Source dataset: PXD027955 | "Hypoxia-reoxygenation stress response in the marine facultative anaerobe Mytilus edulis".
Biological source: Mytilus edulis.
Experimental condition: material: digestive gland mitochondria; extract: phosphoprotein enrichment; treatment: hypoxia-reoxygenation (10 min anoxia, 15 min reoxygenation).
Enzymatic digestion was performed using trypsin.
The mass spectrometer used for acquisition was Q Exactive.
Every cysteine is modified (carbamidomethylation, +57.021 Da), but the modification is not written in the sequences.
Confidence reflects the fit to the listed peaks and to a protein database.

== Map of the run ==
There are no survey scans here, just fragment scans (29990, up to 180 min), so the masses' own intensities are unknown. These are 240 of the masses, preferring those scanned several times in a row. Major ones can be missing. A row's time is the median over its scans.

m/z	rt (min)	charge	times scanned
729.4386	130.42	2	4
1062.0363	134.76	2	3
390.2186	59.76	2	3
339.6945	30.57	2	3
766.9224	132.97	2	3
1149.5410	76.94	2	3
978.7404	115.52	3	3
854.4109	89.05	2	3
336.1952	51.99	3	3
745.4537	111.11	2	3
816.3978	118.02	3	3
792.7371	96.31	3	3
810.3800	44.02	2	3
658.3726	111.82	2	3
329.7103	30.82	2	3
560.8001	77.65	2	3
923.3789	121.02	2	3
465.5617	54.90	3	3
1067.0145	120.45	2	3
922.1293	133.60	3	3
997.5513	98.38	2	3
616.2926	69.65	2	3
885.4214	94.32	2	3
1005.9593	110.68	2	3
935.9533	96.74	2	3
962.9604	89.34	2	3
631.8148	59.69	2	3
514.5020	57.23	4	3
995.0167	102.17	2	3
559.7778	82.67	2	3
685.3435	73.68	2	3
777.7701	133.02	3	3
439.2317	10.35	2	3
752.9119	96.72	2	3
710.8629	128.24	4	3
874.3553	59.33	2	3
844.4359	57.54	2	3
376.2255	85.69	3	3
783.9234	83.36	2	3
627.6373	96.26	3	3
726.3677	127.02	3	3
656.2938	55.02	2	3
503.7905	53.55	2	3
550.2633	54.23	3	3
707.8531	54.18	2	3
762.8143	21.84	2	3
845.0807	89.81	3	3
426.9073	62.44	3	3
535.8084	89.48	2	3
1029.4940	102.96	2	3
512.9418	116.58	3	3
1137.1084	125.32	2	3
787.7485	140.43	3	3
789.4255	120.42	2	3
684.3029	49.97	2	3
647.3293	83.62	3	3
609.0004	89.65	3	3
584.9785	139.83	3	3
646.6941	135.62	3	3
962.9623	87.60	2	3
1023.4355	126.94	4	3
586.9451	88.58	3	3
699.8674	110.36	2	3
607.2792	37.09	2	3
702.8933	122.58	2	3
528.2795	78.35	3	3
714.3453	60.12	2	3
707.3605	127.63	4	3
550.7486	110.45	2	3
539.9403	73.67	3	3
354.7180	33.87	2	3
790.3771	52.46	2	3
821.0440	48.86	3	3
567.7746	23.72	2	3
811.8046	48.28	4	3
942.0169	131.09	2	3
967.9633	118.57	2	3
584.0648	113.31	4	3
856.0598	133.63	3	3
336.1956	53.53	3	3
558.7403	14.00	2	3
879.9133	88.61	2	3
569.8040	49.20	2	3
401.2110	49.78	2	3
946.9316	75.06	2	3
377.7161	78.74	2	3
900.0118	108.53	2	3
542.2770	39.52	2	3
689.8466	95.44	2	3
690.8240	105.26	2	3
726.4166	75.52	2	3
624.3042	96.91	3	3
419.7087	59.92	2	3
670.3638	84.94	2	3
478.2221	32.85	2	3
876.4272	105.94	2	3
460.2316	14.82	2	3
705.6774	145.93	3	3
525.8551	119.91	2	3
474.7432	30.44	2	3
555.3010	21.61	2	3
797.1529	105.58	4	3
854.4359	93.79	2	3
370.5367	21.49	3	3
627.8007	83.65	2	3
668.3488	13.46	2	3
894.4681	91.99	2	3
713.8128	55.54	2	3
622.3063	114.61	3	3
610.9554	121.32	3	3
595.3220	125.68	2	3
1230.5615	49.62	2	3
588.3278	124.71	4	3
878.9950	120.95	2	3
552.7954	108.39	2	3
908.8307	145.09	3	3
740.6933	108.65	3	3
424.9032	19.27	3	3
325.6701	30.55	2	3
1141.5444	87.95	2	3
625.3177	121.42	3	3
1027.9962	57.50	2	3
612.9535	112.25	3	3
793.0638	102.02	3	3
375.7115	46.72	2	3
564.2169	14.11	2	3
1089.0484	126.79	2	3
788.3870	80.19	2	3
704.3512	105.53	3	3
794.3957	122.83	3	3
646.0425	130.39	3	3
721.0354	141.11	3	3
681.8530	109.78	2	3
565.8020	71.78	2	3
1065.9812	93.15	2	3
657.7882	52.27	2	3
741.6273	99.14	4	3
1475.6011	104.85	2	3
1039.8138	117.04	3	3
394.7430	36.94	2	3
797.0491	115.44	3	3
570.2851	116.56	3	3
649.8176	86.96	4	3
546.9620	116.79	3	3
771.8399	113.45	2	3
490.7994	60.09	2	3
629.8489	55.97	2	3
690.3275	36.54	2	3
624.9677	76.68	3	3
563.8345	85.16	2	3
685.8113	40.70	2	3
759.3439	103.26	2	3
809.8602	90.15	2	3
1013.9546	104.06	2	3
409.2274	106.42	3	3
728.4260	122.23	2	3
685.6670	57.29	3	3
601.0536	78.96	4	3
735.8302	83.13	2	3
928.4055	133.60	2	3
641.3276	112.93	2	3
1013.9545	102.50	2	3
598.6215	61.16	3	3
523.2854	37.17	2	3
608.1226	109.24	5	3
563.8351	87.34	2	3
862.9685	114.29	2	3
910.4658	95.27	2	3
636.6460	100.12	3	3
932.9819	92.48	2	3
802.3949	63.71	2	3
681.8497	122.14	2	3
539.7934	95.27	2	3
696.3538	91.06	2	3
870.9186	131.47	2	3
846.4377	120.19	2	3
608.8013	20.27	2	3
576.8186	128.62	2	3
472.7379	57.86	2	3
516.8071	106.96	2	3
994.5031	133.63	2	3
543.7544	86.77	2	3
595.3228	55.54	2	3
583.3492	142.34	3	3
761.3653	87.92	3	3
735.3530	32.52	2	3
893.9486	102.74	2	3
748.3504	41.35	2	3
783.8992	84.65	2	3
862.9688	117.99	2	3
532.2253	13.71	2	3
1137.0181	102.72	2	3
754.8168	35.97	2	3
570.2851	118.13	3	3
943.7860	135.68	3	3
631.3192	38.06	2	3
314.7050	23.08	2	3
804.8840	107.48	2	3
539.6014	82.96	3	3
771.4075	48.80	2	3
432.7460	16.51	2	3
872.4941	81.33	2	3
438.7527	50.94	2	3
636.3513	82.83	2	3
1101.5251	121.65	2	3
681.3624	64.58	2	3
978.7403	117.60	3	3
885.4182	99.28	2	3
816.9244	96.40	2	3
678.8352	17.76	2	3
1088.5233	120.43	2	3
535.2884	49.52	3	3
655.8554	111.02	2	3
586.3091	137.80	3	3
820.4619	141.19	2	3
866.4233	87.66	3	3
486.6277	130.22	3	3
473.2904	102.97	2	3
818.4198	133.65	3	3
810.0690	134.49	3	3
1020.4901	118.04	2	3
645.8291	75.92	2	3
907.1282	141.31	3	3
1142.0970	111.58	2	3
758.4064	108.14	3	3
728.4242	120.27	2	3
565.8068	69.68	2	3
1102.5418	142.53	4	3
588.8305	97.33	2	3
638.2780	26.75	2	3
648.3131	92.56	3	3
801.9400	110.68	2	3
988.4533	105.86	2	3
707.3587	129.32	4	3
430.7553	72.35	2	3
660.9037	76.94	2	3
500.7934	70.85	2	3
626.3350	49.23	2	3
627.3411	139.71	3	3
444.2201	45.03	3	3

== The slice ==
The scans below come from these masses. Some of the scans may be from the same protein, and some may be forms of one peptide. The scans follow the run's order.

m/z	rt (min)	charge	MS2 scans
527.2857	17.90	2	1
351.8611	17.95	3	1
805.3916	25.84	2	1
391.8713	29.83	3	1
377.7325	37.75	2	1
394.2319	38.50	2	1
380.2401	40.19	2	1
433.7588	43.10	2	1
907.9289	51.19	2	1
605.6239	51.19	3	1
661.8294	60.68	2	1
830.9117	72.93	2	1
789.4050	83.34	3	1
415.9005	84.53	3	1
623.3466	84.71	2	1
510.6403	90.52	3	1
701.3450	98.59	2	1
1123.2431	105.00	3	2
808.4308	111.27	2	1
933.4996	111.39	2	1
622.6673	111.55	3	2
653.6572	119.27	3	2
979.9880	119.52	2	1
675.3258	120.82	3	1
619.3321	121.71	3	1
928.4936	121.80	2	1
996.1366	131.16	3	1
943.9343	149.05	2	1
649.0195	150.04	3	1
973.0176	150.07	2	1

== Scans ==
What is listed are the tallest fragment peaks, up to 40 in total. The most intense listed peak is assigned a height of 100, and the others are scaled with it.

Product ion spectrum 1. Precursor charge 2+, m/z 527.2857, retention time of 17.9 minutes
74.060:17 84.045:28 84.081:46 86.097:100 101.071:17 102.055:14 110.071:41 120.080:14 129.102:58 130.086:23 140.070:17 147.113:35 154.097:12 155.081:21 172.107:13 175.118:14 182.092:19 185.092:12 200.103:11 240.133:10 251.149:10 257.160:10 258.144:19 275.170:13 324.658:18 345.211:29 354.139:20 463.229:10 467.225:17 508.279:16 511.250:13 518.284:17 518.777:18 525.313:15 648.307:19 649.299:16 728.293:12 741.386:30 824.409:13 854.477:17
Assigned peaks: L/I immonium 86.097 | y1-H2O+ 129.102 | K-NH3 immonium 84.081 | H immonium 110.071 | y1+ 147.113 | y6+ 741.386 | E-H2O immonium 84.045 | y1-NH3+ 130.086 | internal SEH 354.139 | y2-NH3+ 258.144 | b2-H2O+ 182.092 | b6-H2O+ 648.307 | parent-NH3++ 518.777 | b6-H2O++ 324.658 | a1+ 101.071 | y7+ 854.477 | parent-H2O++ 518.284 | internal ISEH 467.225 | y4+ 525.313 | E immonium 102.055 | y2+ 275.170 | b5-H2O+ 511.250 | a2+ 172.107 | b2+ 200.103 | y2-H2O+ 257.160 | internal HI 251.149
Proposed sequence: QAISEHIQK - 0.99
Source protein: ZU5 domain-containing protein (MEDL_67283, A0A8S3VFA5)

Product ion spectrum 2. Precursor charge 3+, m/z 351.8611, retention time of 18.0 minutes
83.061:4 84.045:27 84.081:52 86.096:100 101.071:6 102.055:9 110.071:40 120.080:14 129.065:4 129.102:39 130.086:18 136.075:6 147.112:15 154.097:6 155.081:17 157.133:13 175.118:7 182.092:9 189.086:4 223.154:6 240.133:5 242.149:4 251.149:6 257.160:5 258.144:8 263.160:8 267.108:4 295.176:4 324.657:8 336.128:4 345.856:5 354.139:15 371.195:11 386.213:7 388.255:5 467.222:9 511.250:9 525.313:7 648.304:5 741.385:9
Same neutral mass as scan 1, at another charge and at about the same time. Recurring here: that scan's y1+, y4+ and y6+.
Assigned peaks: L/I immonium 86.096 | K-NH3 immonium 84.081 | H immonium 110.071 | y1-H2O+ 129.102 | E-H2O immonium 84.045 | y1-NH3+ 130.086 | y1+ 147.112 | internal SEH 354.139 | y6++ 371.195 | b5-H2O+ 511.250 | b2-H2O+ 182.092 | internal ISEH 467.222 | y6+ 741.385 | E immonium 102.055 | b6-H2O++ 324.657 | y4++ 263.160 | y2-NH3+ 258.144 | y4+ 525.313 | internal HI-CO 223.154 | a1+ 101.071 | internal HI 251.149 | y3+ 388.255 | y2-H2O+ 257.160 | b6-H2O+ 648.304 | parent-H2O+++ 345.856 | b3-H2O+ 295.176 | internal SEH-H2O 336.128 | internal EH 267.108 | internal IQ 242.149
Proposed sequence: QAISEHIQK - 0.99
Source protein: ZU5 domain-containing protein (MEDL_67283, A0A8S3VFA5)

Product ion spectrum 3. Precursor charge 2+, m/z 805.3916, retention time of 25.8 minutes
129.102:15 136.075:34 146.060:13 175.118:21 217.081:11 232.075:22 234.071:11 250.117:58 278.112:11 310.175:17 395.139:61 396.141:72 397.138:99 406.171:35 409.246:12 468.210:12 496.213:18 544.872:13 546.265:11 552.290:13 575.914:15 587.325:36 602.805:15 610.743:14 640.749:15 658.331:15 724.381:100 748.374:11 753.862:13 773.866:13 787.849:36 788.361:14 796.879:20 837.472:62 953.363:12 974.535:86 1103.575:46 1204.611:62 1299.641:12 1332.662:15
Assigned peaks: y6+ 724.381 | y8+ 974.535 | y7+ 837.472 | y10+ 1204.611 | a2+ 250.117 | y9+ 1103.575 | y5+ 587.325 | b3+ 406.171 | Y immonium 136.075 | y1+ 175.118 | parent-NH3++ 796.879 | internal QTEH 496.213 | y11-NH3++ 658.331 | y11+ 1332.662 | y10++ 602.805 | y9++ 552.290 | b2+ 278.112 | y12++ 748.374
Proposed sequence: NYQTEHLHNNALR - 0.99
Source protein: Cyclin-Y,Cyclin-Y-like protein 1,Cyclin-Y-like protein 1-B,Cyclin-Y-like protein 2,Cyclin-Y-like protein 1-A,Putative cyclin-Y-like protein 3 (MEDL_48737, A0A8S3TRR8)

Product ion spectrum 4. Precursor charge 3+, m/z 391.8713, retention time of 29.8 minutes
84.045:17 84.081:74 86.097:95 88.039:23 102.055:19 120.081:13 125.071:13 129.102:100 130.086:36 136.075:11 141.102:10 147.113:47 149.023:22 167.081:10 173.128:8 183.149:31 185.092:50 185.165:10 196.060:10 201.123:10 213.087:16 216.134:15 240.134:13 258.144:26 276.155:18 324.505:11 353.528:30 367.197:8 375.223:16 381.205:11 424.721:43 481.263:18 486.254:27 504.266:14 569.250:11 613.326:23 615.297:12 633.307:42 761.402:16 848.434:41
Assigned peaks: y1-H2O+ 129.102 | L/I immonium 86.097 | K-NH3 immonium 84.081 | a2+ 185.092 | y1+ 147.113 | y7++ 424.721 | y5+ 633.307 | y7+ 848.434 | y1-NH3+ 130.086 | y9+++ 353.528 | y4-H2O+ 486.254 | y2-H2O+ 258.144 | a1+ 88.039 | E immonium 102.055 | y8++ 481.263 | y2+ 276.155 | E-H2O immonium 84.045 | y3+ 375.223 | b2+ 213.087 | y6+ 761.402 | internal SK 216.134 | y4+ 504.266 | y5-H2O+ 615.297 | y6++ 381.205 | internal IS 201.123 | internal IS-CO 173.128
Proposed sequence: DPISKEEVEK - 0.99
Source protein: TraB domain-containing protein (MEDL_27325, A0A8S3RWN0)

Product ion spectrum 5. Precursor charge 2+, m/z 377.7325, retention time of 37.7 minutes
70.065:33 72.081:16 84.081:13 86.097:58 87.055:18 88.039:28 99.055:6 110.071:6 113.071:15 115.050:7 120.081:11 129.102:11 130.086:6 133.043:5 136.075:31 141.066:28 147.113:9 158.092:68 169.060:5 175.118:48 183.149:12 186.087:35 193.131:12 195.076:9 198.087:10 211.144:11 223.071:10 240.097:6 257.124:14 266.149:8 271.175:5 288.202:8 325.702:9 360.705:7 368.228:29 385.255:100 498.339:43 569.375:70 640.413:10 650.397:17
Assigned peaks: y3+ 385.255 | y5+ 569.375 | a2+ 158.092 | L/I immonium 86.097 | y1+ 175.118 | y4+ 498.339 | b2+ 186.087 | P immonium 70.065 | y3-NH3+ 368.228 | a1+ 87.055 | b3+ 257.124 | internal LP-CO 183.149 | internal LP 211.144 | y6+ 640.413 | y2+ 288.202 | b3-NH3+ 240.097 | b2-NH3+ 169.060 | y2-NH3+ 271.175
Proposed sequence: NAALPLR - 0.99
Source protein: TraB domain-containing protein (MEDL_27325, A0A8S3RWN0)

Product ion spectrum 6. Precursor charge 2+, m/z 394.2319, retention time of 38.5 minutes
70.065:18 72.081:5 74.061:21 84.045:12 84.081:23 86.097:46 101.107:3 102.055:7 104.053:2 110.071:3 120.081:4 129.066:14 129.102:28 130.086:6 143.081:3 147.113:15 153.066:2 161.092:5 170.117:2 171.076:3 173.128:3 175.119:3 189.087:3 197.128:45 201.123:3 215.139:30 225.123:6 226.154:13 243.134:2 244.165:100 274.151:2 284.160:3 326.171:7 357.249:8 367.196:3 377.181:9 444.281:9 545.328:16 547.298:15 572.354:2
Assigned peaks: y2+ 244.165 | L/I immonium 86.097 | a2+ 215.139 | y1-H2O+ 129.102 | K-NH3 immonium 84.081 | T immonium 74.061 | P immonium 70.065 | y5+ 545.328 | y1+ 147.113 | y2-H2O+ 226.154 | E-H2O immonium 84.045 | y4+ 444.281 | y3+ 357.249 | a1+ 102.055 | b3-H2O+ 326.171 | b2-H2O+ 225.123 | y1-NH3+ 130.086 | internal TS-CO 161.092 | internal TS 189.087 | internal TS-H2O 171.076 | K immonium 101.107 | internal SI-CO 173.128 | internal SI 201.123 | b2+ 243.134
Proposed sequence: EITSIPK - 0.99
Source protein: TraB domain-containing protein (MEDL_27325, A0A8S3RWN0)

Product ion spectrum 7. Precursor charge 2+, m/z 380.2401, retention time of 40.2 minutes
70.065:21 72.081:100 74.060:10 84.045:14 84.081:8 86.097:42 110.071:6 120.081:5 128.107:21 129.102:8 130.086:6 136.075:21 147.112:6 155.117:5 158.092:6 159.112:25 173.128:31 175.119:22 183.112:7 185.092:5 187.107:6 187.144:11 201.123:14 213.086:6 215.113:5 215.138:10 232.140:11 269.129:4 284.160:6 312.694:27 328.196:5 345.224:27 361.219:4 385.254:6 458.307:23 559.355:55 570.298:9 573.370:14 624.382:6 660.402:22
Assigned peaks: V immonium 72.081 | y5+ 559.355 | L/I immonium 86.097 | a2+ 173.128 | y3+ 345.224 | y4+ 458.307 | y1+ 175.119 | y6+ 660.402 | b2+ 201.123 | internal TL-CO 187.144 | y2+ 232.140 | internal TL 215.138 | T immonium 74.060 | b2-H2O+ 183.112 | y1-NH3+ 158.092 | b3-H2O+ 284.160 | y3-NH3+ 328.196 | y2-NH3+ 215.113
Proposed sequence: VTTLIGR - 0.98
Source protein: Protein HID1,Mitochondrial dicarboxylate carrier,Mitochondrial dicarboxylate transporter (MEDL_43904, A0A8S3TBQ1)

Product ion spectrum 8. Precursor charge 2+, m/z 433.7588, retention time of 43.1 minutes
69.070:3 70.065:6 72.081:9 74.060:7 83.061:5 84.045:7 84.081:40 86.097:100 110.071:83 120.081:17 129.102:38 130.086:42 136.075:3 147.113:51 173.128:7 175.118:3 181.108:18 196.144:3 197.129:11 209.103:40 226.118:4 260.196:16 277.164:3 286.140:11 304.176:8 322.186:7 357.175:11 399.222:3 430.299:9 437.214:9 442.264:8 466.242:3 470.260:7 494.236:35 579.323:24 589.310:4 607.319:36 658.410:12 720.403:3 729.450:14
Assigned peaks: L/I immonium 86.097 | H immonium 110.071 | y1+ 147.113 | y1-NH3+ 130.086 | K-NH3 immonium 84.081 | b2+ 209.103 | y1-H2O+ 129.102 | b6+ 607.319 | b5+ 494.236 | a6+ 579.323 | a2+ 181.108 | y2+ 260.196 | y7+ 729.450 | y6+ 658.410 | internal IDG 286.140 | internal AIDG 357.175 | y4+ 430.299 | b4+ 437.214 | b3-H2O+ 304.176 | b3+ 322.186 | b6-H2O+ 589.310 | internal IDGL 399.222 | a5+ 466.242 | b7+ 720.403
Proposed sequence: HAIDGLIK - 0.99
Source protein: Protein HID1,Mitochondrial dicarboxylate carrier,Mitochondrial dicarboxylate transporter (MEDL_43904, A0A8S3TBQ1)

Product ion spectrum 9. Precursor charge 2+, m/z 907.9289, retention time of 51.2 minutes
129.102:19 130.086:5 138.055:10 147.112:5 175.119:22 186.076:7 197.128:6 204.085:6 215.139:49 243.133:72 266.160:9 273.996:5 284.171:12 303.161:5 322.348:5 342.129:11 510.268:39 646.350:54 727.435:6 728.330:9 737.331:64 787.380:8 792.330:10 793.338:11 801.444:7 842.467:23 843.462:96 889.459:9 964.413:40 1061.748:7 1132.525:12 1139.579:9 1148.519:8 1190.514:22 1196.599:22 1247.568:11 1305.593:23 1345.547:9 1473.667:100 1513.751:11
Assigned peaks: y12+ 1473.667 | b2+ 243.133 | y12++ 737.331 | a2+ 215.139 | y4+ 510.268 | b11+ 1305.593 | y1-H2O+ 129.102 | y9+ 1132.525 | y2+ 284.171 | internal PED 342.129 | y10+ 1247.568 | y2-H2O+ 266.160 | y12-H2O++ 728.330 | internal VP 197.128 | y1-NH3+ 130.086 | y1+ 147.112
Proposed sequence: ELVPEDYSTRDPEHK - 0.99
Source protein: Cyclin-Y,Cyclin-Y-like protein 1,Cyclin-Y-like protein 1-B,Cyclin-Y-like protein 2,Cyclin-Y-like protein 1-A,Putative cyclin-Y-like protein 3 (MEDL_48737, A0A8S3TRR8)

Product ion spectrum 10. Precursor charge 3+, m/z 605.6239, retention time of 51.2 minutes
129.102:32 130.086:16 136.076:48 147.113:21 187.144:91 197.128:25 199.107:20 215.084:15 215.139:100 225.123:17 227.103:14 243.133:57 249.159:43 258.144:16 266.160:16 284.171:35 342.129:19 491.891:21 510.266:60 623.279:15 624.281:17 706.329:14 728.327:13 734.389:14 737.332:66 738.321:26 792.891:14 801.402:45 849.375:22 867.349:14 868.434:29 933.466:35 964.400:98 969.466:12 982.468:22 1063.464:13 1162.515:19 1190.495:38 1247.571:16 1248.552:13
The same neutral mass as scan 9, in a different charge state and at about the same time. Shared peaks include that scan's b2+, y1+, y2+, y4+, y10+ and y12++.
Assigned peaks: a2+ 215.139 | y12++ 737.332 | y4+ 510.266 | b2+ 243.133 | Y immonium 136.076 | y2+ 284.171 | y1-H2O+ 129.102 | y1+ 147.113 | y12+++ 491.891 | internal PED 342.129 | y10++ 624.281 | b2-H2O+ 225.123 | y1-NH3+ 130.086 | y10+ 1247.571 | y2-H2O+ 266.160 | y12-H2O++ 728.327 | y8+ 969.466
Proposed sequence: ELVPEDYSTRDPEHK - 0.99
Source protein: Cyclin-Y,Cyclin-Y-like protein 1,Cyclin-Y-like protein 1-B,Cyclin-Y-like protein 2,Cyclin-Y-like protein 1-A,Putative cyclin-Y-like protein 3 (MEDL_48737, A0A8S3TRR8)

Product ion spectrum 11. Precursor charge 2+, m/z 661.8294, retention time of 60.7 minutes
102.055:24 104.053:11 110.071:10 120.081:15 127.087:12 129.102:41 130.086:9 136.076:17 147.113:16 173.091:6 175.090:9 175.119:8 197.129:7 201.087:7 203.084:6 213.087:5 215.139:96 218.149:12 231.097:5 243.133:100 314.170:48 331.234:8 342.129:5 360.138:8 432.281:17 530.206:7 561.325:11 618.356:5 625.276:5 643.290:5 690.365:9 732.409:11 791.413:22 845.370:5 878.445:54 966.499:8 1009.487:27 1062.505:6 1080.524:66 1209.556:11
Assigned peaks: b2+ 243.133 | a2+ 215.139 | y10+ 1080.524 | y8+ 878.445 | b3+ 314.170 | y1-H2O+ 129.102 | y9+ 1009.487 | E immonium 102.055 | y7+ 791.413 | y4+ 432.281 | y1+ 147.113 | y2+ 218.149 | y11+ 1209.556 | y5+ 561.325 | M immonium 104.053 | y1-NH3+ 130.086 | y6+ 690.365 | internal AM-CO 175.090 | y3+ 331.234 | internal TEE 360.138 | internal EA 201.087 | internal EA-CO 173.091 | internal AM 203.084 | y10-H2O+ 1062.505 | internal TE-H2O 213.087 | internal TEE-H2O 342.129 | internal TE 231.097
Proposed sequence: LEAMSTEETLAK - 0.99
Source protein: Cyclin-Y,Cyclin-Y-like protein 1,Cyclin-Y-like protein 1-B,Cyclin-Y-like protein 2,Cyclin-Y-like protein 1-A,Putative cyclin-Y-like protein 3 (MEDL_48737, A0A8S3TRR8)

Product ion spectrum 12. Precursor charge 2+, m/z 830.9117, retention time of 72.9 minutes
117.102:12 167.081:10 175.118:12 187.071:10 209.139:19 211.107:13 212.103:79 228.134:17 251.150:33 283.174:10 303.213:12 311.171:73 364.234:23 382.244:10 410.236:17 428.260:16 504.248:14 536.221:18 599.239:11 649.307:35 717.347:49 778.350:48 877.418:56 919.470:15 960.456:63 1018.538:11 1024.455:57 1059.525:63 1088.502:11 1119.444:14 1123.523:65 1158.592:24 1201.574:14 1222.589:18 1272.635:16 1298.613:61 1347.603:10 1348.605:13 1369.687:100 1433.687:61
Assigned peaks: y12-CH4SO+ 1369.687 | internal PNV 311.171 | y9+ 1123.523 | y9-CH4SO+ 1059.525 | y8-CH4SO+ 960.456 | y12+ 1433.687 | y8+ 1024.455 | y7+ 877.418 | y12++ 717.347 | y6+ 778.350 | y5+ 649.307 | y10-CH4SO+ 1158.592 | y4+ 536.221 | y10+ 1222.589 | b2+ 228.134 | internal PNVV 410.236 | y11-CH4SO+ 1272.635 | b2-NH3+ 211.107 | y1+ 175.118
Proposed sequence: VQPNVVM[Oxidation]VELCNSR - 0.99
Source protein: TraB domain-containing protein (MEDL_27325, A0A8S3RWN0)

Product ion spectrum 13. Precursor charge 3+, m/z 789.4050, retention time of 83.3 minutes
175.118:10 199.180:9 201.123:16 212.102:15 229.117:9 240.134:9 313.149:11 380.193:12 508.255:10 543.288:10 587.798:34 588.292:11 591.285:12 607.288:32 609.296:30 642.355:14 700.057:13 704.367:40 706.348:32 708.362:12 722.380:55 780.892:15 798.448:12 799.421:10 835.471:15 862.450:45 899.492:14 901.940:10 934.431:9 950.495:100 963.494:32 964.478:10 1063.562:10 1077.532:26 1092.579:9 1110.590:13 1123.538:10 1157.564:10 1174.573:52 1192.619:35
Assigned peaks: b8+ 950.495 | b6+ 722.380 | y11+ 1174.573 | y8+ 862.450 | b6-H2O+ 704.367 | b10+ 1192.619 | y11++ 587.798 | y9+ 963.494 | y6+ 706.348 | y5+ 607.288 | b5+ 609.296 | y10+ 1077.532 | internal LD-CO 201.123 | b7+ 835.471 | internal PN 212.102 | y6-CH4SO+ 642.355 | y9-CH4SO+ 899.492 | y11-CH4SO+ 1110.590 | b5-H2O+ 591.285 | y8-CH4SO+ 798.448 | b3+ 380.193 | internal PNT 313.149 | b10-NH3++ 588.292 | b9+ 1063.562 | y11-NH3+ 1157.564 | b4+ 508.255 | y5-CH4SO+ 543.288 | internal LD 229.117
Proposed sequence: IEHQTILDIEPNTGVVM[Oxidation]NAQK - 0.99
Source protein: SCARB2 (MEDL_19280, A0A8S3RDH0)

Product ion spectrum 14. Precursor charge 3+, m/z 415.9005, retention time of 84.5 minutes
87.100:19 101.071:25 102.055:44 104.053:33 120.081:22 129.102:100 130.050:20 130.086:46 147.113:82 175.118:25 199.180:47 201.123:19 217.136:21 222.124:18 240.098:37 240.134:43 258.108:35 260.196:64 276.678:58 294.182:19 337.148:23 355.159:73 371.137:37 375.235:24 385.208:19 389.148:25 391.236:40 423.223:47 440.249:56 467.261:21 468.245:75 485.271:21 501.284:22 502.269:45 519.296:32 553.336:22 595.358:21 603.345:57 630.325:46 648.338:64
Assigned peaks: y1-H2O+ 129.102 | y1+ 147.113 | b4-NH3+ 468.245 | b3-NH3+ 355.159 | y2+ 260.196 | y5+ 648.338 | y5-H2O+ 630.325 | y1-NH3+ 130.086 | y4-NH3+ 502.269 | E immonium 102.055 | b2-NH3+ 240.134 | y3+ 391.236 | internal EQM-H2O 371.137 | internal EQ-H2O 240.098 | internal EQ 258.108 | M immonium 104.053 | y4+ 519.296 | a1+ 101.071 | internal EQM 389.148 | b2-H2O++ 120.081 | y4-H2O+ 501.284 | b4+ 485.271 | b4-H2O+ 467.261
Proposed sequence: QKDLLEQMLK - 0.99
Source protein: TraB domain-containing protein (MEDL_27325, A0A8S3RWN0)

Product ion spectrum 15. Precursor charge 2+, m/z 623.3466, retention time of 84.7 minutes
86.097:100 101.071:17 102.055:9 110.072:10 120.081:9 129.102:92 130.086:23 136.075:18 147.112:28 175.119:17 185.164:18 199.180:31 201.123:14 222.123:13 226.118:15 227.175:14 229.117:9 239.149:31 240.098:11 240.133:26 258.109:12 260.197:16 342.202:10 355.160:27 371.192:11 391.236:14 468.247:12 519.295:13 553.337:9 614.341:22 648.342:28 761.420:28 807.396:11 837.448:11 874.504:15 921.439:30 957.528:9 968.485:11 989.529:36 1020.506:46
The same neutral mass as scan 14, in a different charge state and at about the same time. Recurring here: scan 14's y1+, y2+, y3+, y4+ and y5+.
Assigned peaks: L/I immonium 86.097 | y1-H2O+ 129.102 | y8+ 989.529 | internal LL-CO 199.180 | b2-H2O+ 239.149 | y5+ 648.342 | y1+ 147.112 | y6+ 761.420 | b3-NH3+ 355.160 | b2-NH3+ 240.133 | y1-NH3+ 130.086 | parent-H2O++ 614.341 | a1+ 101.071 | y2+ 260.197 | y7+ 874.504 | internal DL-CO 201.123 | internal LL 227.175 | y3+ 391.236 | y4+ 519.295 | b4-NH3+ 468.247 | internal EQ 258.109 | internal LEQ 371.192 | b8-H2O+ 968.485 | internal EQ-H2O 240.098 | b7-H2O+ 837.448 | internal DLL 342.202 | E immonium 102.055 | internal DL 229.117
Proposed sequence: QKDLLEQMLK - 0.99
Source protein: TraB domain-containing protein (MEDL_27325, A0A8S3RWN0)

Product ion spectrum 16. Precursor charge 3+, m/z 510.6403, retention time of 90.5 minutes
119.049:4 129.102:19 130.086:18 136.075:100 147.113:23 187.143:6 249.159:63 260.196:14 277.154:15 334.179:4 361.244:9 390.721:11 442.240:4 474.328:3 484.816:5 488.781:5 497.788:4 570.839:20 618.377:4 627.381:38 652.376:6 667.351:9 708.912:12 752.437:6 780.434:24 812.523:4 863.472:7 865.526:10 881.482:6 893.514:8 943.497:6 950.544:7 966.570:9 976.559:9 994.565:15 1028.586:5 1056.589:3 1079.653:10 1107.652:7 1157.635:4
Assigned peaks: Y immonium 136.075 | a2+ 249.159 | y11++ 627.381 | y1+ 147.113 | y10++ 570.839 | y1-H2O+ 129.102 | y1-NH3+ 130.086 | b2+ 277.154 | y2+ 260.196 | y12++ 708.912 | y3+ 361.244 | y8++ 484.816 | a9+ 1028.586 | y7+ 812.523 | internal LGDR 442.240 | y11-H2O++ 618.377 | y4+ 474.328 | b9+ 1056.589
Proposed sequence: LYLGDRPIQITLK - 0.99
Source protein: TraB domain-containing protein (MEDL_27325, A0A8S3RWN0)

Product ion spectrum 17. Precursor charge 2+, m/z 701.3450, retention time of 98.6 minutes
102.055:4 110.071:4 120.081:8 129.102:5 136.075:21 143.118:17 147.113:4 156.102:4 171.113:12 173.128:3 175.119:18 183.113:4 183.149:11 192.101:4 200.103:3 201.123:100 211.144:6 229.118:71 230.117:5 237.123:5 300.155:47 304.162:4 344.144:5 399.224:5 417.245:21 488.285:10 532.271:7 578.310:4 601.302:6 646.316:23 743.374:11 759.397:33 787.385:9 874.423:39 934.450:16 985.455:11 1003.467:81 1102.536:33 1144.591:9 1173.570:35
Assigned peaks: a2+ 201.123 | y8+ 1003.467 | b2+ 229.118 | b3+ 300.155 | y7+ 874.423 | y10+ 1173.570 | y9+ 1102.536 | y6+ 759.397 | y5+ 646.316 | y3+ 417.245 | y1+ 175.119 | internal AV-CO 143.118 | internal AV 171.113 | y4+ 532.271 | b4+ 399.224 | internal VED 344.144 | y2+ 304.162 | E immonium 102.055
Proposed sequence: DIAVEDINDLER - 0.99
Source protein: Cyclin-Y,Cyclin-Y-like protein 1,Cyclin-Y-like protein 1-B,Cyclin-Y-like protein 2,Cyclin-Y-like protein 1-A,Putative cyclin-Y-like protein 3 (MEDL_48737, A0A8S3TRR8)

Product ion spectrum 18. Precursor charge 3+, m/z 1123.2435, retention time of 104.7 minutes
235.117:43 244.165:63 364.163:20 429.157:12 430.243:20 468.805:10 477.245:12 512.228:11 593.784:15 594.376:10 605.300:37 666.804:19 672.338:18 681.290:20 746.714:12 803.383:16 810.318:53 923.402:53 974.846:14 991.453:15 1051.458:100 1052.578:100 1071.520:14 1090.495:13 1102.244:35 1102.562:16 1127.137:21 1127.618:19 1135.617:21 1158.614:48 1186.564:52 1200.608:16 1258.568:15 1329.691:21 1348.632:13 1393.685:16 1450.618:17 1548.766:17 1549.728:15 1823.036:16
Assigned peaks: b9+ 1051.458 | y9+ 1052.578 | y2+ 244.165 | b8+ 923.402 | b7+ 810.318 | y22++ 1158.614 | internal PH 235.117 | internal PHELQ 605.300 | y12-CH4SO+ 1329.691 | y10-CH4SO+ 1135.617 | y3+ 430.243 | b6+ 681.290 | b12-H2O++ 666.804 | y5+ 672.338 | b14+ 1548.766 | b15++ 803.383 | y12+ 1393.685 | b4-H2O+ 429.157
Proposed sequence: STEEPHELQPTTVVGVVGIGHM[Oxidation]PGIIQNWPK with an M+1 precursor - 0.90
Source protein: TraB domain-containing protein (MEDL_27325, A0A8S3RWN0)

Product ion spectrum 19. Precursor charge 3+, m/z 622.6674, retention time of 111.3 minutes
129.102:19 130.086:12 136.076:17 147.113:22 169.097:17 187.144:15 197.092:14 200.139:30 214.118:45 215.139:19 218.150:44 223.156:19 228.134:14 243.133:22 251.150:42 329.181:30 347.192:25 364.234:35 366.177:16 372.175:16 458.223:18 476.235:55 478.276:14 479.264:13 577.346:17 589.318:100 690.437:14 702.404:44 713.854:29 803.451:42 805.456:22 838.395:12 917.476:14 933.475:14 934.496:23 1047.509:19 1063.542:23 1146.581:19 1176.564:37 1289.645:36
Assigned peaks: y5+ 589.318 | y4+ 476.235 | b2+ 214.118 | y6+ 702.404 | y2+ 218.150 | internal LH 251.150 | y7+ 803.451 | y10+ 1176.564 | y11+ 1289.645 | internal ILH 364.234 | y3-H2O+ 329.181 | y2-H2O+ 200.139 | y12++ 713.854 | y3+ 347.192 | b9+ 1063.542 | b8+ 934.496 | b7+ 805.456 | y1+ 147.113 | internal LE 243.133 | internal TL 215.139 | internal LH-CO 223.156 | y1-H2O+ 129.102 | b10-H2O+ 1146.581 | y4-H2O+ 458.223 | b5+ 577.346 | internal LEE 372.175 | internal HLD 366.177 | internal TL-CO 187.144 | internal NILH 478.276 | b8-NH3+ 917.476 | b2-NH3+ 197.092 | internal NI 228.134 | internal LHLD 479.264 | y1-NH3+ 130.086
Proposed sequence: VNILHLDEETLLEEAK - 0.99
Source protein: TraB domain-containing protein (MEDL_27325, A0A8S3RWN0)

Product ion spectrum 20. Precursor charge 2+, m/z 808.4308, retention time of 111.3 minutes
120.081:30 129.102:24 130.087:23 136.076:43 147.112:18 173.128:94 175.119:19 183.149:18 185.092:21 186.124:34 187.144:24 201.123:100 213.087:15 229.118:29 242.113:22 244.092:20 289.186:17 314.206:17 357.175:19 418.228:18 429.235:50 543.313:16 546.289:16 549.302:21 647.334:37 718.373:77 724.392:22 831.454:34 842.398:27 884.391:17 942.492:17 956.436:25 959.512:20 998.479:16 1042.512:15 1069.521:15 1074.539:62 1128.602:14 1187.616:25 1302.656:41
Assigned peaks: b2+ 201.123 | a2+ 173.128 | y7+ 718.373 | y10+ 1074.539 | b4+ 429.235 | y12+ 1302.656 | y6+ 647.334 | y8+ 831.454 | internal LD 229.118 | y11+ 1187.616 | y1-H2O+ 129.102 | y1-NH3+ 130.087 | internal DQ 244.092 | y9+ 959.512 | internal IDQ 357.175 | y1+ 147.112 | y4+ 418.228 | y9-NH3+ 942.492 | b3+ 314.206 | y3+ 289.186 | y5+ 546.289
Proposed sequence: SLLDIDQIATQEAAK - 0.99
Source protein: PARP9 (MEDL_4745, A0A8S3PZ66)

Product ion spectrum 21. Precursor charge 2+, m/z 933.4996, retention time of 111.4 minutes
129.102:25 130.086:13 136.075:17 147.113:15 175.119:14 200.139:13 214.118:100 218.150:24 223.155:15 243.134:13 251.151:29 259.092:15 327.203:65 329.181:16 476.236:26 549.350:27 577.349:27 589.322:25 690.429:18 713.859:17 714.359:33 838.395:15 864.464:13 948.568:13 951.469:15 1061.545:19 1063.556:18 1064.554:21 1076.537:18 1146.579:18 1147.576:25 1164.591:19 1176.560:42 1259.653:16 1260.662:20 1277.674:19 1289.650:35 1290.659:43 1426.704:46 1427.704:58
Same neutral mass as scan 19, in a different charge state and at about the same time. The peaks in common include that scan's b5+, y1+, y2+, y4+, y5+, y10+, y11+ and y12++.
Assigned peaks: b2+ 214.118 | b3+ 327.203 | y12+ iso1 1427.704 | y12+ 1426.704 | y11+ iso1 1290.659 | y10+ 1176.560 | y11+ 1289.650 | internal LH 251.151 | a5+ 549.350 | b5+ 577.349 | y4+ 476.236 | y1-H2O+ 129.102 | b10-NH3+ 1147.576 | y5+ 589.322 | y2+ 218.150 | b11-NH3+ 1260.662 | y9+ 1061.545 | b10+ 1164.591 | b11+ 1277.674 | b6+ 690.429 | b10-H2O+ 1146.579 | y12++ 713.859 | y3-H2O+ 329.181 | b11-H2O+ 1259.653 | internal LH-CO 223.155 | y1+ 147.113 | internal EE 259.092 | internal LE 243.134 | y1-NH3+ 130.086 | y2-H2O+ 200.139
Proposed sequence: VNILHLDEETLLEEAK - 0.99
Source protein: TraB domain-containing protein (MEDL_27325, A0A8S3RWN0)

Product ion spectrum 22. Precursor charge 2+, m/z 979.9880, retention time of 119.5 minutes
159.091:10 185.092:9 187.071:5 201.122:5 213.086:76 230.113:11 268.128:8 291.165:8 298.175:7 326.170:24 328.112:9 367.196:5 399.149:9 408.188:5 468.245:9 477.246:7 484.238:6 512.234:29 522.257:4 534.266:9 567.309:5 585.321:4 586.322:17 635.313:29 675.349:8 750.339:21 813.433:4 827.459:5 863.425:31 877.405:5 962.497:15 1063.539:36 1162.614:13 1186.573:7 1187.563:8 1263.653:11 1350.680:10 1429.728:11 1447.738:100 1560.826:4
Assigned peaks: y14+ 1447.738 | internal DP 213.086 | y10+ 1063.539 | y8+ 863.425 | y6+ 635.313 | b5+ 512.234 | internal PDL 326.170 | y7+ 750.339 | y9+ 962.497 | y11+ 1162.614 | y12+ 1263.653 | y14-H2O+ 1429.728 | y13+ 1350.680 | W immonium 159.091 | b4+ 399.149 | internal PS 185.092 | internal DPD 328.112 | y5+ 534.266 | y3+ 291.165 | y4+ 477.246 | internal LPS 298.175 | a5+ 484.238 | internal TV 201.122 | b2+ 187.071 | internal PSTVTV 585.321 | y15+ 1560.826
Proposed sequence: ADPDLPSTVTVLDTGWGSK - 0.99
Source protein: TraB domain-containing protein (MEDL_27325, A0A8S3RWN0)

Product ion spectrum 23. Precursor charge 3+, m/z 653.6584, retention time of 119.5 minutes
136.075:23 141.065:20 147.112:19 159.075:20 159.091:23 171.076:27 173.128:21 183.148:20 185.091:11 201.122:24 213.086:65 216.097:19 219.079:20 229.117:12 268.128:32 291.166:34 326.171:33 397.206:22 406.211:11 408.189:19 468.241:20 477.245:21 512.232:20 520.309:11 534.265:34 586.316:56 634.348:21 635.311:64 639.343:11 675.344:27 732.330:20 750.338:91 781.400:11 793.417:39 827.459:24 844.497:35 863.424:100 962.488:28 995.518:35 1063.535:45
The same neutral mass as scan 22, at another charge and at about the same time. Recurring here: scan 22's y3+, y4+, y5+, y6+, y7+, y8+, y9+ and y10+.
Assigned peaks: y8+ 863.424 | y7+ 750.338 | internal DP 213.086 | y6+ 635.311 | y10+ 1063.535 | y3+ 291.166 | y5+ 534.265 | internal PDL 326.171 | y9+ 962.488 | internal TV 201.122 | W immonium 159.091 | internal TV-CO 173.128 | y4+ 477.245 | b5+ 512.232 | a2+ 159.075 | y7-H2O+ 732.330 | y1+ 147.112 | internal DL 229.117 | internal PS 185.091
Proposed sequence: ADPDLPSTVTVLDTGWGSK - 0.90
Source protein: TraB domain-containing protein (MEDL_27325, A0A8S3RWN0)

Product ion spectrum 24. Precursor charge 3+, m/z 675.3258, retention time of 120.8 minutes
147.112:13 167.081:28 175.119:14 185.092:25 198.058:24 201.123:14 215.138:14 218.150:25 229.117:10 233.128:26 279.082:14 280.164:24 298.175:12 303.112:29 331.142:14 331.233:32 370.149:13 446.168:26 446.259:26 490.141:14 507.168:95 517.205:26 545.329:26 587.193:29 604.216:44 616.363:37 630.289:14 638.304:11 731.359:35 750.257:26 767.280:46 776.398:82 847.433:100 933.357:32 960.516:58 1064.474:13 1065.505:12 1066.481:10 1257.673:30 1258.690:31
Assigned peaks: y8+ 847.433 | b4+ 507.168 | y7+ 776.398 | y9+ 960.516 | b6+ 767.280 | b5+ 604.216 | y6+ 616.363 | b8-H2O+ 933.357 | y3+ 331.233 | y12+ 1257.673 | internal ACA 303.112 | b5-NH3+ 587.193 | internal PS-H2O 167.081 | y4+ 446.259 | y5+ 545.329 | b6-NH3+ 750.257 | internal CAVD 446.168 | internal PS 185.092 | y2+ 218.150 | internal PSI-H2O 280.164 | y2-NH3+ 201.123 | b2+ 279.082 | b4-NH3+ 490.141 | internal CAV 331.142 | y1+ 147.112 | internal PSI 298.175 | internal DI 229.117
Proposed sequence: M[Oxidation]MNNPYPSILACAVDIAK - 0.70; alternatively MM[Oxidation]NNPYPSILACAVDIAK - 0.30
The site of the modification is ambiguous.
Source protein: Protein HID1,Mitochondrial dicarboxylate carrier,Mitochondrial dicarboxylate transporter (MEDL_43904, A0A8S3TBQ1)

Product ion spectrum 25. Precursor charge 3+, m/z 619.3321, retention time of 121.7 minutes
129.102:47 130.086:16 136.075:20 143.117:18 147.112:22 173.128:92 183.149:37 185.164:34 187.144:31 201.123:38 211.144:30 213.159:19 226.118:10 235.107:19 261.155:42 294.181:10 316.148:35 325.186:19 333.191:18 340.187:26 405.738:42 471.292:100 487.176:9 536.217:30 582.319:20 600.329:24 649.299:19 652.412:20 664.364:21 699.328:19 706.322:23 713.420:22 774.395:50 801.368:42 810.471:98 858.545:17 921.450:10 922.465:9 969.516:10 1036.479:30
Assigned peaks: y4+ 471.292 | y7+ 810.471 | y1-H2O+ 129.102 | y2+ 261.155 | y7++ 405.738 | internal DLS 316.148 | a2+ 185.164 | internal PLE 340.187 | y5+ 600.329 | y6+ 713.420 | y1+ 147.112 | internal PLEPLN 664.364 | y5-H2O+ 582.319 | b2+ 213.159 | b7+ 699.328 | internal PLN 325.186 | y1-NH3+ 130.086
Proposed sequence: VLADANDLSFPLEPLNK - 0.99
Source protein: Cyclin-Y,Cyclin-Y-like protein 1,Cyclin-Y-like protein 1-B,Cyclin-Y-like protein 2,Cyclin-Y-like protein 1-A,Putative cyclin-Y-like protein 3 (MEDL_48737, A0A8S3TRR8)

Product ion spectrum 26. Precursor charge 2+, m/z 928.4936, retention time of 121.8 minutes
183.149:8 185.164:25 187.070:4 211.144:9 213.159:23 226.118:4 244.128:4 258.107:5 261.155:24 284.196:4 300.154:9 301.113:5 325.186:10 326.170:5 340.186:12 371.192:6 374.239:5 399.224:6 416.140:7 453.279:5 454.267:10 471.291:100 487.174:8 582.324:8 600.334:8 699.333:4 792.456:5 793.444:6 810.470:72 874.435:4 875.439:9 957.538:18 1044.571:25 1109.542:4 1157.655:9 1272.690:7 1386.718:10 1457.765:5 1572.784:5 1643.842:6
The same neutral mass as scan 25, at another charge and at about the same time. The peaks in common include scan 25's b2+, b7+, y2+, y4+, y5+ and y7+.
Assigned peaks: y4+ 471.291 | y7+ 810.470 | y9+ 1044.571 | a2+ 185.164 | y2+ 261.155 | b2+ 213.159 | y8+ 957.538 | internal PLE 340.186 | y12+ 1386.718 | internal PLN 325.186 | y4-NH3+ 454.267 | y10+ 1157.655 | internal PL 211.144 | internal LAD 300.154 | y5+ 600.334 | internal PL-CO 183.149 | y5-H2O+ 582.324 | y11+ 1272.690 | internal DAND 416.140 | b4+ 399.224 | internal LADA 371.192 | y7-NH3+ 793.444 | internal DAN 301.113 | y14+ 1572.784 | y13+ 1457.765 | y3+ 374.239 | internal ADA 258.107 | y4-H2O+ 453.279 | y7-H2O+ 792.456 | internal AD 187.070 | y2-NH3+ 244.128 | b7+ 699.333 | b3+ 284.196
Proposed sequence: VLADANDLSFPLEPLNK - 0.99
Source protein: Cyclin-Y,Cyclin-Y-like protein 1,Cyclin-Y-like protein 1-B,Cyclin-Y-like protein 2,Cyclin-Y-like protein 1-A,Putative cyclin-Y-like protein 3 (MEDL_48737, A0A8S3TRR8)

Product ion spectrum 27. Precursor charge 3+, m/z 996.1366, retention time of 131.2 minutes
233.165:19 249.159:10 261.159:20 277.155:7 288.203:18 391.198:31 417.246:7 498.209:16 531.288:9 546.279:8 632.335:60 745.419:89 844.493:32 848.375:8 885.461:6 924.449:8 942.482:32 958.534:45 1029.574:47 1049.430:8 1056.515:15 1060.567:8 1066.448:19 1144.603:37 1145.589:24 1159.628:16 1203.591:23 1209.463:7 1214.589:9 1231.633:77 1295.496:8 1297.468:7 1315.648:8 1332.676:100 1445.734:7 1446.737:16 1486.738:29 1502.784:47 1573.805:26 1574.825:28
Assigned peaks: -
Proposed sequence: no peptide assigned
Some peaks fit a peptide that may have been co-isolated: IYNLNDDM[Oxidation]ACSVAGITSDANVLTNELR, charge 3, m/z 995.80; its peaks: b2+ 277.155 | y2+ 288.203 | b3+ 391.198 | y3+ 417.246 | y4+ 531.288 | y5+ 632.335 | y6+ 745.419 | y7+ 844.493 | b7+ 848.375 | y8+ 958.534 | y9+ 1029.574 | b9+ 1066.448 | y10+ 1144.603 | y11+ 1231.633 | y12+ 1332.676 | y14+ 1502.784

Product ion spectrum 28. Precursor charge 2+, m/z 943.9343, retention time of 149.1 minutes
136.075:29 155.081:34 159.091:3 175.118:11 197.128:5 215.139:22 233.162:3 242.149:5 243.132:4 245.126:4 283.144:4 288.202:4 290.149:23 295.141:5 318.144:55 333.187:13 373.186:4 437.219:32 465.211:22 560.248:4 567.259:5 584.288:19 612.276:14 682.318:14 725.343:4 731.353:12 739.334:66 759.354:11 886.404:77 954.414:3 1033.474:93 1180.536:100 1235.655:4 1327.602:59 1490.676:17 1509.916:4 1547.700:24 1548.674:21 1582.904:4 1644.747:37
Assigned peaks: y10+ 1180.536 | y9+ 1033.474 | y8+ 886.404 | y7+ 739.334 | y11+ 1327.602 | internal PGY 318.144 | y14+ 1644.747 | internal PG 155.081 | Y immonium 136.075 | y13+ 1547.700 | internal PGYF 465.211 | a2+ 215.139 | y12+ 1490.676 | internal PGYFF 612.276 | y6+ 682.318 | y3+ 333.187 | y1+ 175.118 | internal FF 295.141 | y2-NH3+ 245.126 | b2+ 243.132
Proposed sequence: EIPGYFFFFGGYEASR - 0.90
Source protein: SLC25A2_15 (MEDL_43792, A0A8S3TBP2)

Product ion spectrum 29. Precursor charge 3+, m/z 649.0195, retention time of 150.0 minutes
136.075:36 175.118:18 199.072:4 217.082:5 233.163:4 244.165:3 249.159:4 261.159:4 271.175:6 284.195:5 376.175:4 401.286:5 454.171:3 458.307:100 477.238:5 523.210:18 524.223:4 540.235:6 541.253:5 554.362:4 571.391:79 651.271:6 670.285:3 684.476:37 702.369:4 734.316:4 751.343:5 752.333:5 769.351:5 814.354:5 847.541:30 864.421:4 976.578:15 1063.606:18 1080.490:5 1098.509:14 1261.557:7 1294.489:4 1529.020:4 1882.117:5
Assigned peaks: y4+ 458.307 | y5+ 571.391 | y6+ 684.476 | Y immonium 136.075 | y7+ 847.541 | y9+ 1063.606 | b6-NH3+ 523.210 | y1+ 175.118 | y8+ 976.578 | b11+ 1098.509 | b12+ 1261.557 | b7-NH3+ 651.271 | y2-NH3+ 271.175 | b6+ 540.235 | b8+ 769.351 | b8-H2O+ 751.343 | b11-H2O+ 1080.490 | internal SE 217.082 | internal ILG 284.195 | b8-NH3+ 752.333 | y3+ 401.286 | internal SE-H2O 199.072 | b9-H2O+ 864.421 | y5-NH3+ 554.362
Proposed sequence: GPDGNVQTLSEYILGIIR - 0.99
Source protein: Uncharacterized protein (MEDL_64116, A0A8S3V7I6)

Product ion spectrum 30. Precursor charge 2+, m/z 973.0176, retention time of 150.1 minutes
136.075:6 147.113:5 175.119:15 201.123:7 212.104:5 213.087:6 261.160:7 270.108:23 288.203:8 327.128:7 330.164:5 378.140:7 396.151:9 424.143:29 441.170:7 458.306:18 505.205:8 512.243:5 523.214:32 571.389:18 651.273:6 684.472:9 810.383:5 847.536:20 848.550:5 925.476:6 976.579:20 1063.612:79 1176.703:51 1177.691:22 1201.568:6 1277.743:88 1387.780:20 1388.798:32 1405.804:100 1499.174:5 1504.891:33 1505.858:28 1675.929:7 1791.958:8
The same neutral mass as scan 29, at another charge and at about the same time. The peaks in common include scan 29's y1+, y4+, y5+, y6+, y7+, y8+ and y9+.
Assigned peaks: y12+ 1405.804 | y11+ 1277.743 | y9+ 1063.612 | y10+ 1176.703 | b6-NH3+ 523.214 | b5-NH3+ 424.143 | b3+ 270.108 | y7+ 847.536 | y12-H2O+ 1387.780 | y8+ 976.579 | y4+ 458.306 | y5+ 571.389 | y1+ 175.119 | y6+ 684.472 | y2+ 288.203 | y15+ 1675.929 | b5+ 441.170 | internal LS 201.123 | b4+ 327.128 | Y immonium 136.075 | internal PD 213.087 | b7-NH3+ 651.273 | internal LSE 330.164
Proposed sequence: GPDGNVQTLSEYILGIIR - 0.90
Source protein: Uncharacterized protein (MEDL_64116, A0A8S3V7I6)

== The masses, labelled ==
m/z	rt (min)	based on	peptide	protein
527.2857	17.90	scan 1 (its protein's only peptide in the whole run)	QAISEHIQK	ZU5 domain-containing protein (A0A8S3VFA5) (rests on one peptide)
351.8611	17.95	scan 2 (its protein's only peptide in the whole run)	QAISEHIQK	ZU5 domain-containing protein (A0A8S3VFA5) (rests on one peptide)
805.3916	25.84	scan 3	NYQTEHLHNNALR	Cyclin-Y,Cyclin-Y-like protein 1,Cyclin-Y-like protein 1-B,Cyclin-Y-like protein 2,Cyclin-Y-like protein 1-A,Putative cyclin-Y-like protein 3 (A0A8S3TRR8)
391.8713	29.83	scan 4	DPISKEEVEK	TraB domain-containing protein (A0A8S3RWN0)
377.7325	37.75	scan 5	NAALPLR	TraB domain-containing protein (A0A8S3RWN0)
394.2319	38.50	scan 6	EITSIPK	TraB domain-containing protein (A0A8S3RWN0)
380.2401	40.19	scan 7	VTTLIGR	Protein HID1,Mitochondrial dicarboxylate carrier,Mitochondrial dicarboxylate transporter (A0A8S3TBQ1)
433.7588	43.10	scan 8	HAIDGLIK	Protein HID1,Mitochondrial dicarboxylate carrier,Mitochondrial dicarboxylate transporter (A0A8S3TBQ1)
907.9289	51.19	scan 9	ELVPEDYSTRDPEHK	Cyclin-Y,Cyclin-Y-like protein 1,Cyclin-Y-like protein 1-B,Cyclin-Y-like protein 2,Cyclin-Y-like protein 1-A,Putative cyclin-Y-like protein 3 (A0A8S3TRR8)
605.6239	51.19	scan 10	ELVPEDYSTRDPEHK	Cyclin-Y,Cyclin-Y-like protein 1,Cyclin-Y-like protein 1-B,Cyclin-Y-like protein 2,Cyclin-Y-like protein 1-A,Putative cyclin-Y-like protein 3 (A0A8S3TRR8)
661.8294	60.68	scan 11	LEAMSTEETLAK	Cyclin-Y,Cyclin-Y-like protein 1,Cyclin-Y-like protein 1-B,Cyclin-Y-like protein 2,Cyclin-Y-like protein 1-A,Putative cyclin-Y-like protein 3 (A0A8S3TRR8)
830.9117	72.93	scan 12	VQPNVVM[Oxidation]VELCNSR	TraB domain-containing protein (A0A8S3RWN0)
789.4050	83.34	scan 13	IEHQTILDIEPNTGVVM[Oxidation]NAQK	SCARB2 (A0A8S3RDH0)
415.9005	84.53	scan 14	QKDLLEQMLK	TraB domain-containing protein (A0A8S3RWN0)
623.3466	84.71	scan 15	QKDLLEQMLK	TraB domain-containing protein (A0A8S3RWN0)
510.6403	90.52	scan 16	LYLGDRPIQITLK	TraB domain-containing protein (A0A8S3RWN0)
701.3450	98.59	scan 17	DIAVEDINDLER	Cyclin-Y,Cyclin-Y-like protein 1,Cyclin-Y-like protein 1-B,Cyclin-Y-like protein 2,Cyclin-Y-like protein 1-A,Putative cyclin-Y-like protein 3 (A0A8S3TRR8)
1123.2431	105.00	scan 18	STEEPHELQPTTVVGVVGIGHM[Oxidation]PGIIQNWPK with an M+1 precursor	TraB domain-containing protein (A0A8S3RWN0)
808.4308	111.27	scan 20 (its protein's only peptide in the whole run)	SLLDIDQIATQEAAK	PARP9 (A0A8S3PZ66) (rests on one peptide)
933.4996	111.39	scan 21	VNILHLDEETLLEEAK	TraB domain-containing protein (A0A8S3RWN0)
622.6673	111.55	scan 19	VNILHLDEETLLEEAK	TraB domain-containing protein (A0A8S3RWN0)
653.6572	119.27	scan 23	ADPDLPSTVTVLDTGWGSK	TraB domain-containing protein (A0A8S3RWN0)
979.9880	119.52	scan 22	ADPDLPSTVTVLDTGWGSK	TraB domain-containing protein (A0A8S3RWN0)
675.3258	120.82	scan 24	M[Oxidation]MNNPYPSILACAVDIAK (site uncertain)	Protein HID1,Mitochondrial dicarboxylate carrier,Mitochondrial dicarboxylate transporter (A0A8S3TBQ1)
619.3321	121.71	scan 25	VLADANDLSFPLEPLNK	Cyclin-Y,Cyclin-Y-like protein 1,Cyclin-Y-like protein 1-B,Cyclin-Y-like protein 2,Cyclin-Y-like protein 1-A,Putative cyclin-Y-like protein 3 (A0A8S3TRR8)
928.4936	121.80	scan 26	VLADANDLSFPLEPLNK	Cyclin-Y,Cyclin-Y-like protein 1,Cyclin-Y-like protein 1-B,Cyclin-Y-like protein 2,Cyclin-Y-like protein 1-A,Putative cyclin-Y-like protein 3 (A0A8S3TRR8)
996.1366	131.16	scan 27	unlabelled	-
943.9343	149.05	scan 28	EIPGYFFFFGGYEASR	SLC25A2_15 (A0A8S3TBP2)
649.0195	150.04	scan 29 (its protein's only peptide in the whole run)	GPDGNVQTLSEYILGIIR	Uncharacterized protein (A0A8S3V7I6) (rests on one peptide)
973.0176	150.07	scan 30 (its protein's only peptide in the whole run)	GPDGNVQTLSEYILGIIR	Uncharacterized protein (A0A8S3V7I6) (rests on one peptide)

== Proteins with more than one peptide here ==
- Scans 3, 9, 10, 11, 17, 25 and 26: 5 peptides of Cyclin-Y,Cyclin-Y-like protein 1,Cyclin-Y-like protein 1-B,Cyclin-Y-like protein 2,Cyclin-Y-like protein 1-A,Putative cyclin-Y-like protein 3 (MEDL_48737, A0A8S3TRR8). These scans cover residues 106-118, 175-189, 263-274, 300-316 and 322-333 of its 360 residues.
- Scans 4, 5, 6, 12, 14, 15, 16, 18, 19, 21, 22 and 23: 9 peptides of TraB domain-containing protein (MEDL_27325, A0A8S3RWN0). These scans cover residues 59-77, 101-130, 189-201, 224-233, 236-245, 272-309 and 316-322 of its 363 residues.
- Scans 7, 8 and 24: 3 peptides of Protein HID1,Mitochondrial dicarboxylate carrier,Mitochondrial dicarboxylate transporter (MEDL_43904, A0A8S3TBQ1). These scans cover residues 46-52, 144-151 and 228-245 of its 1084 residues.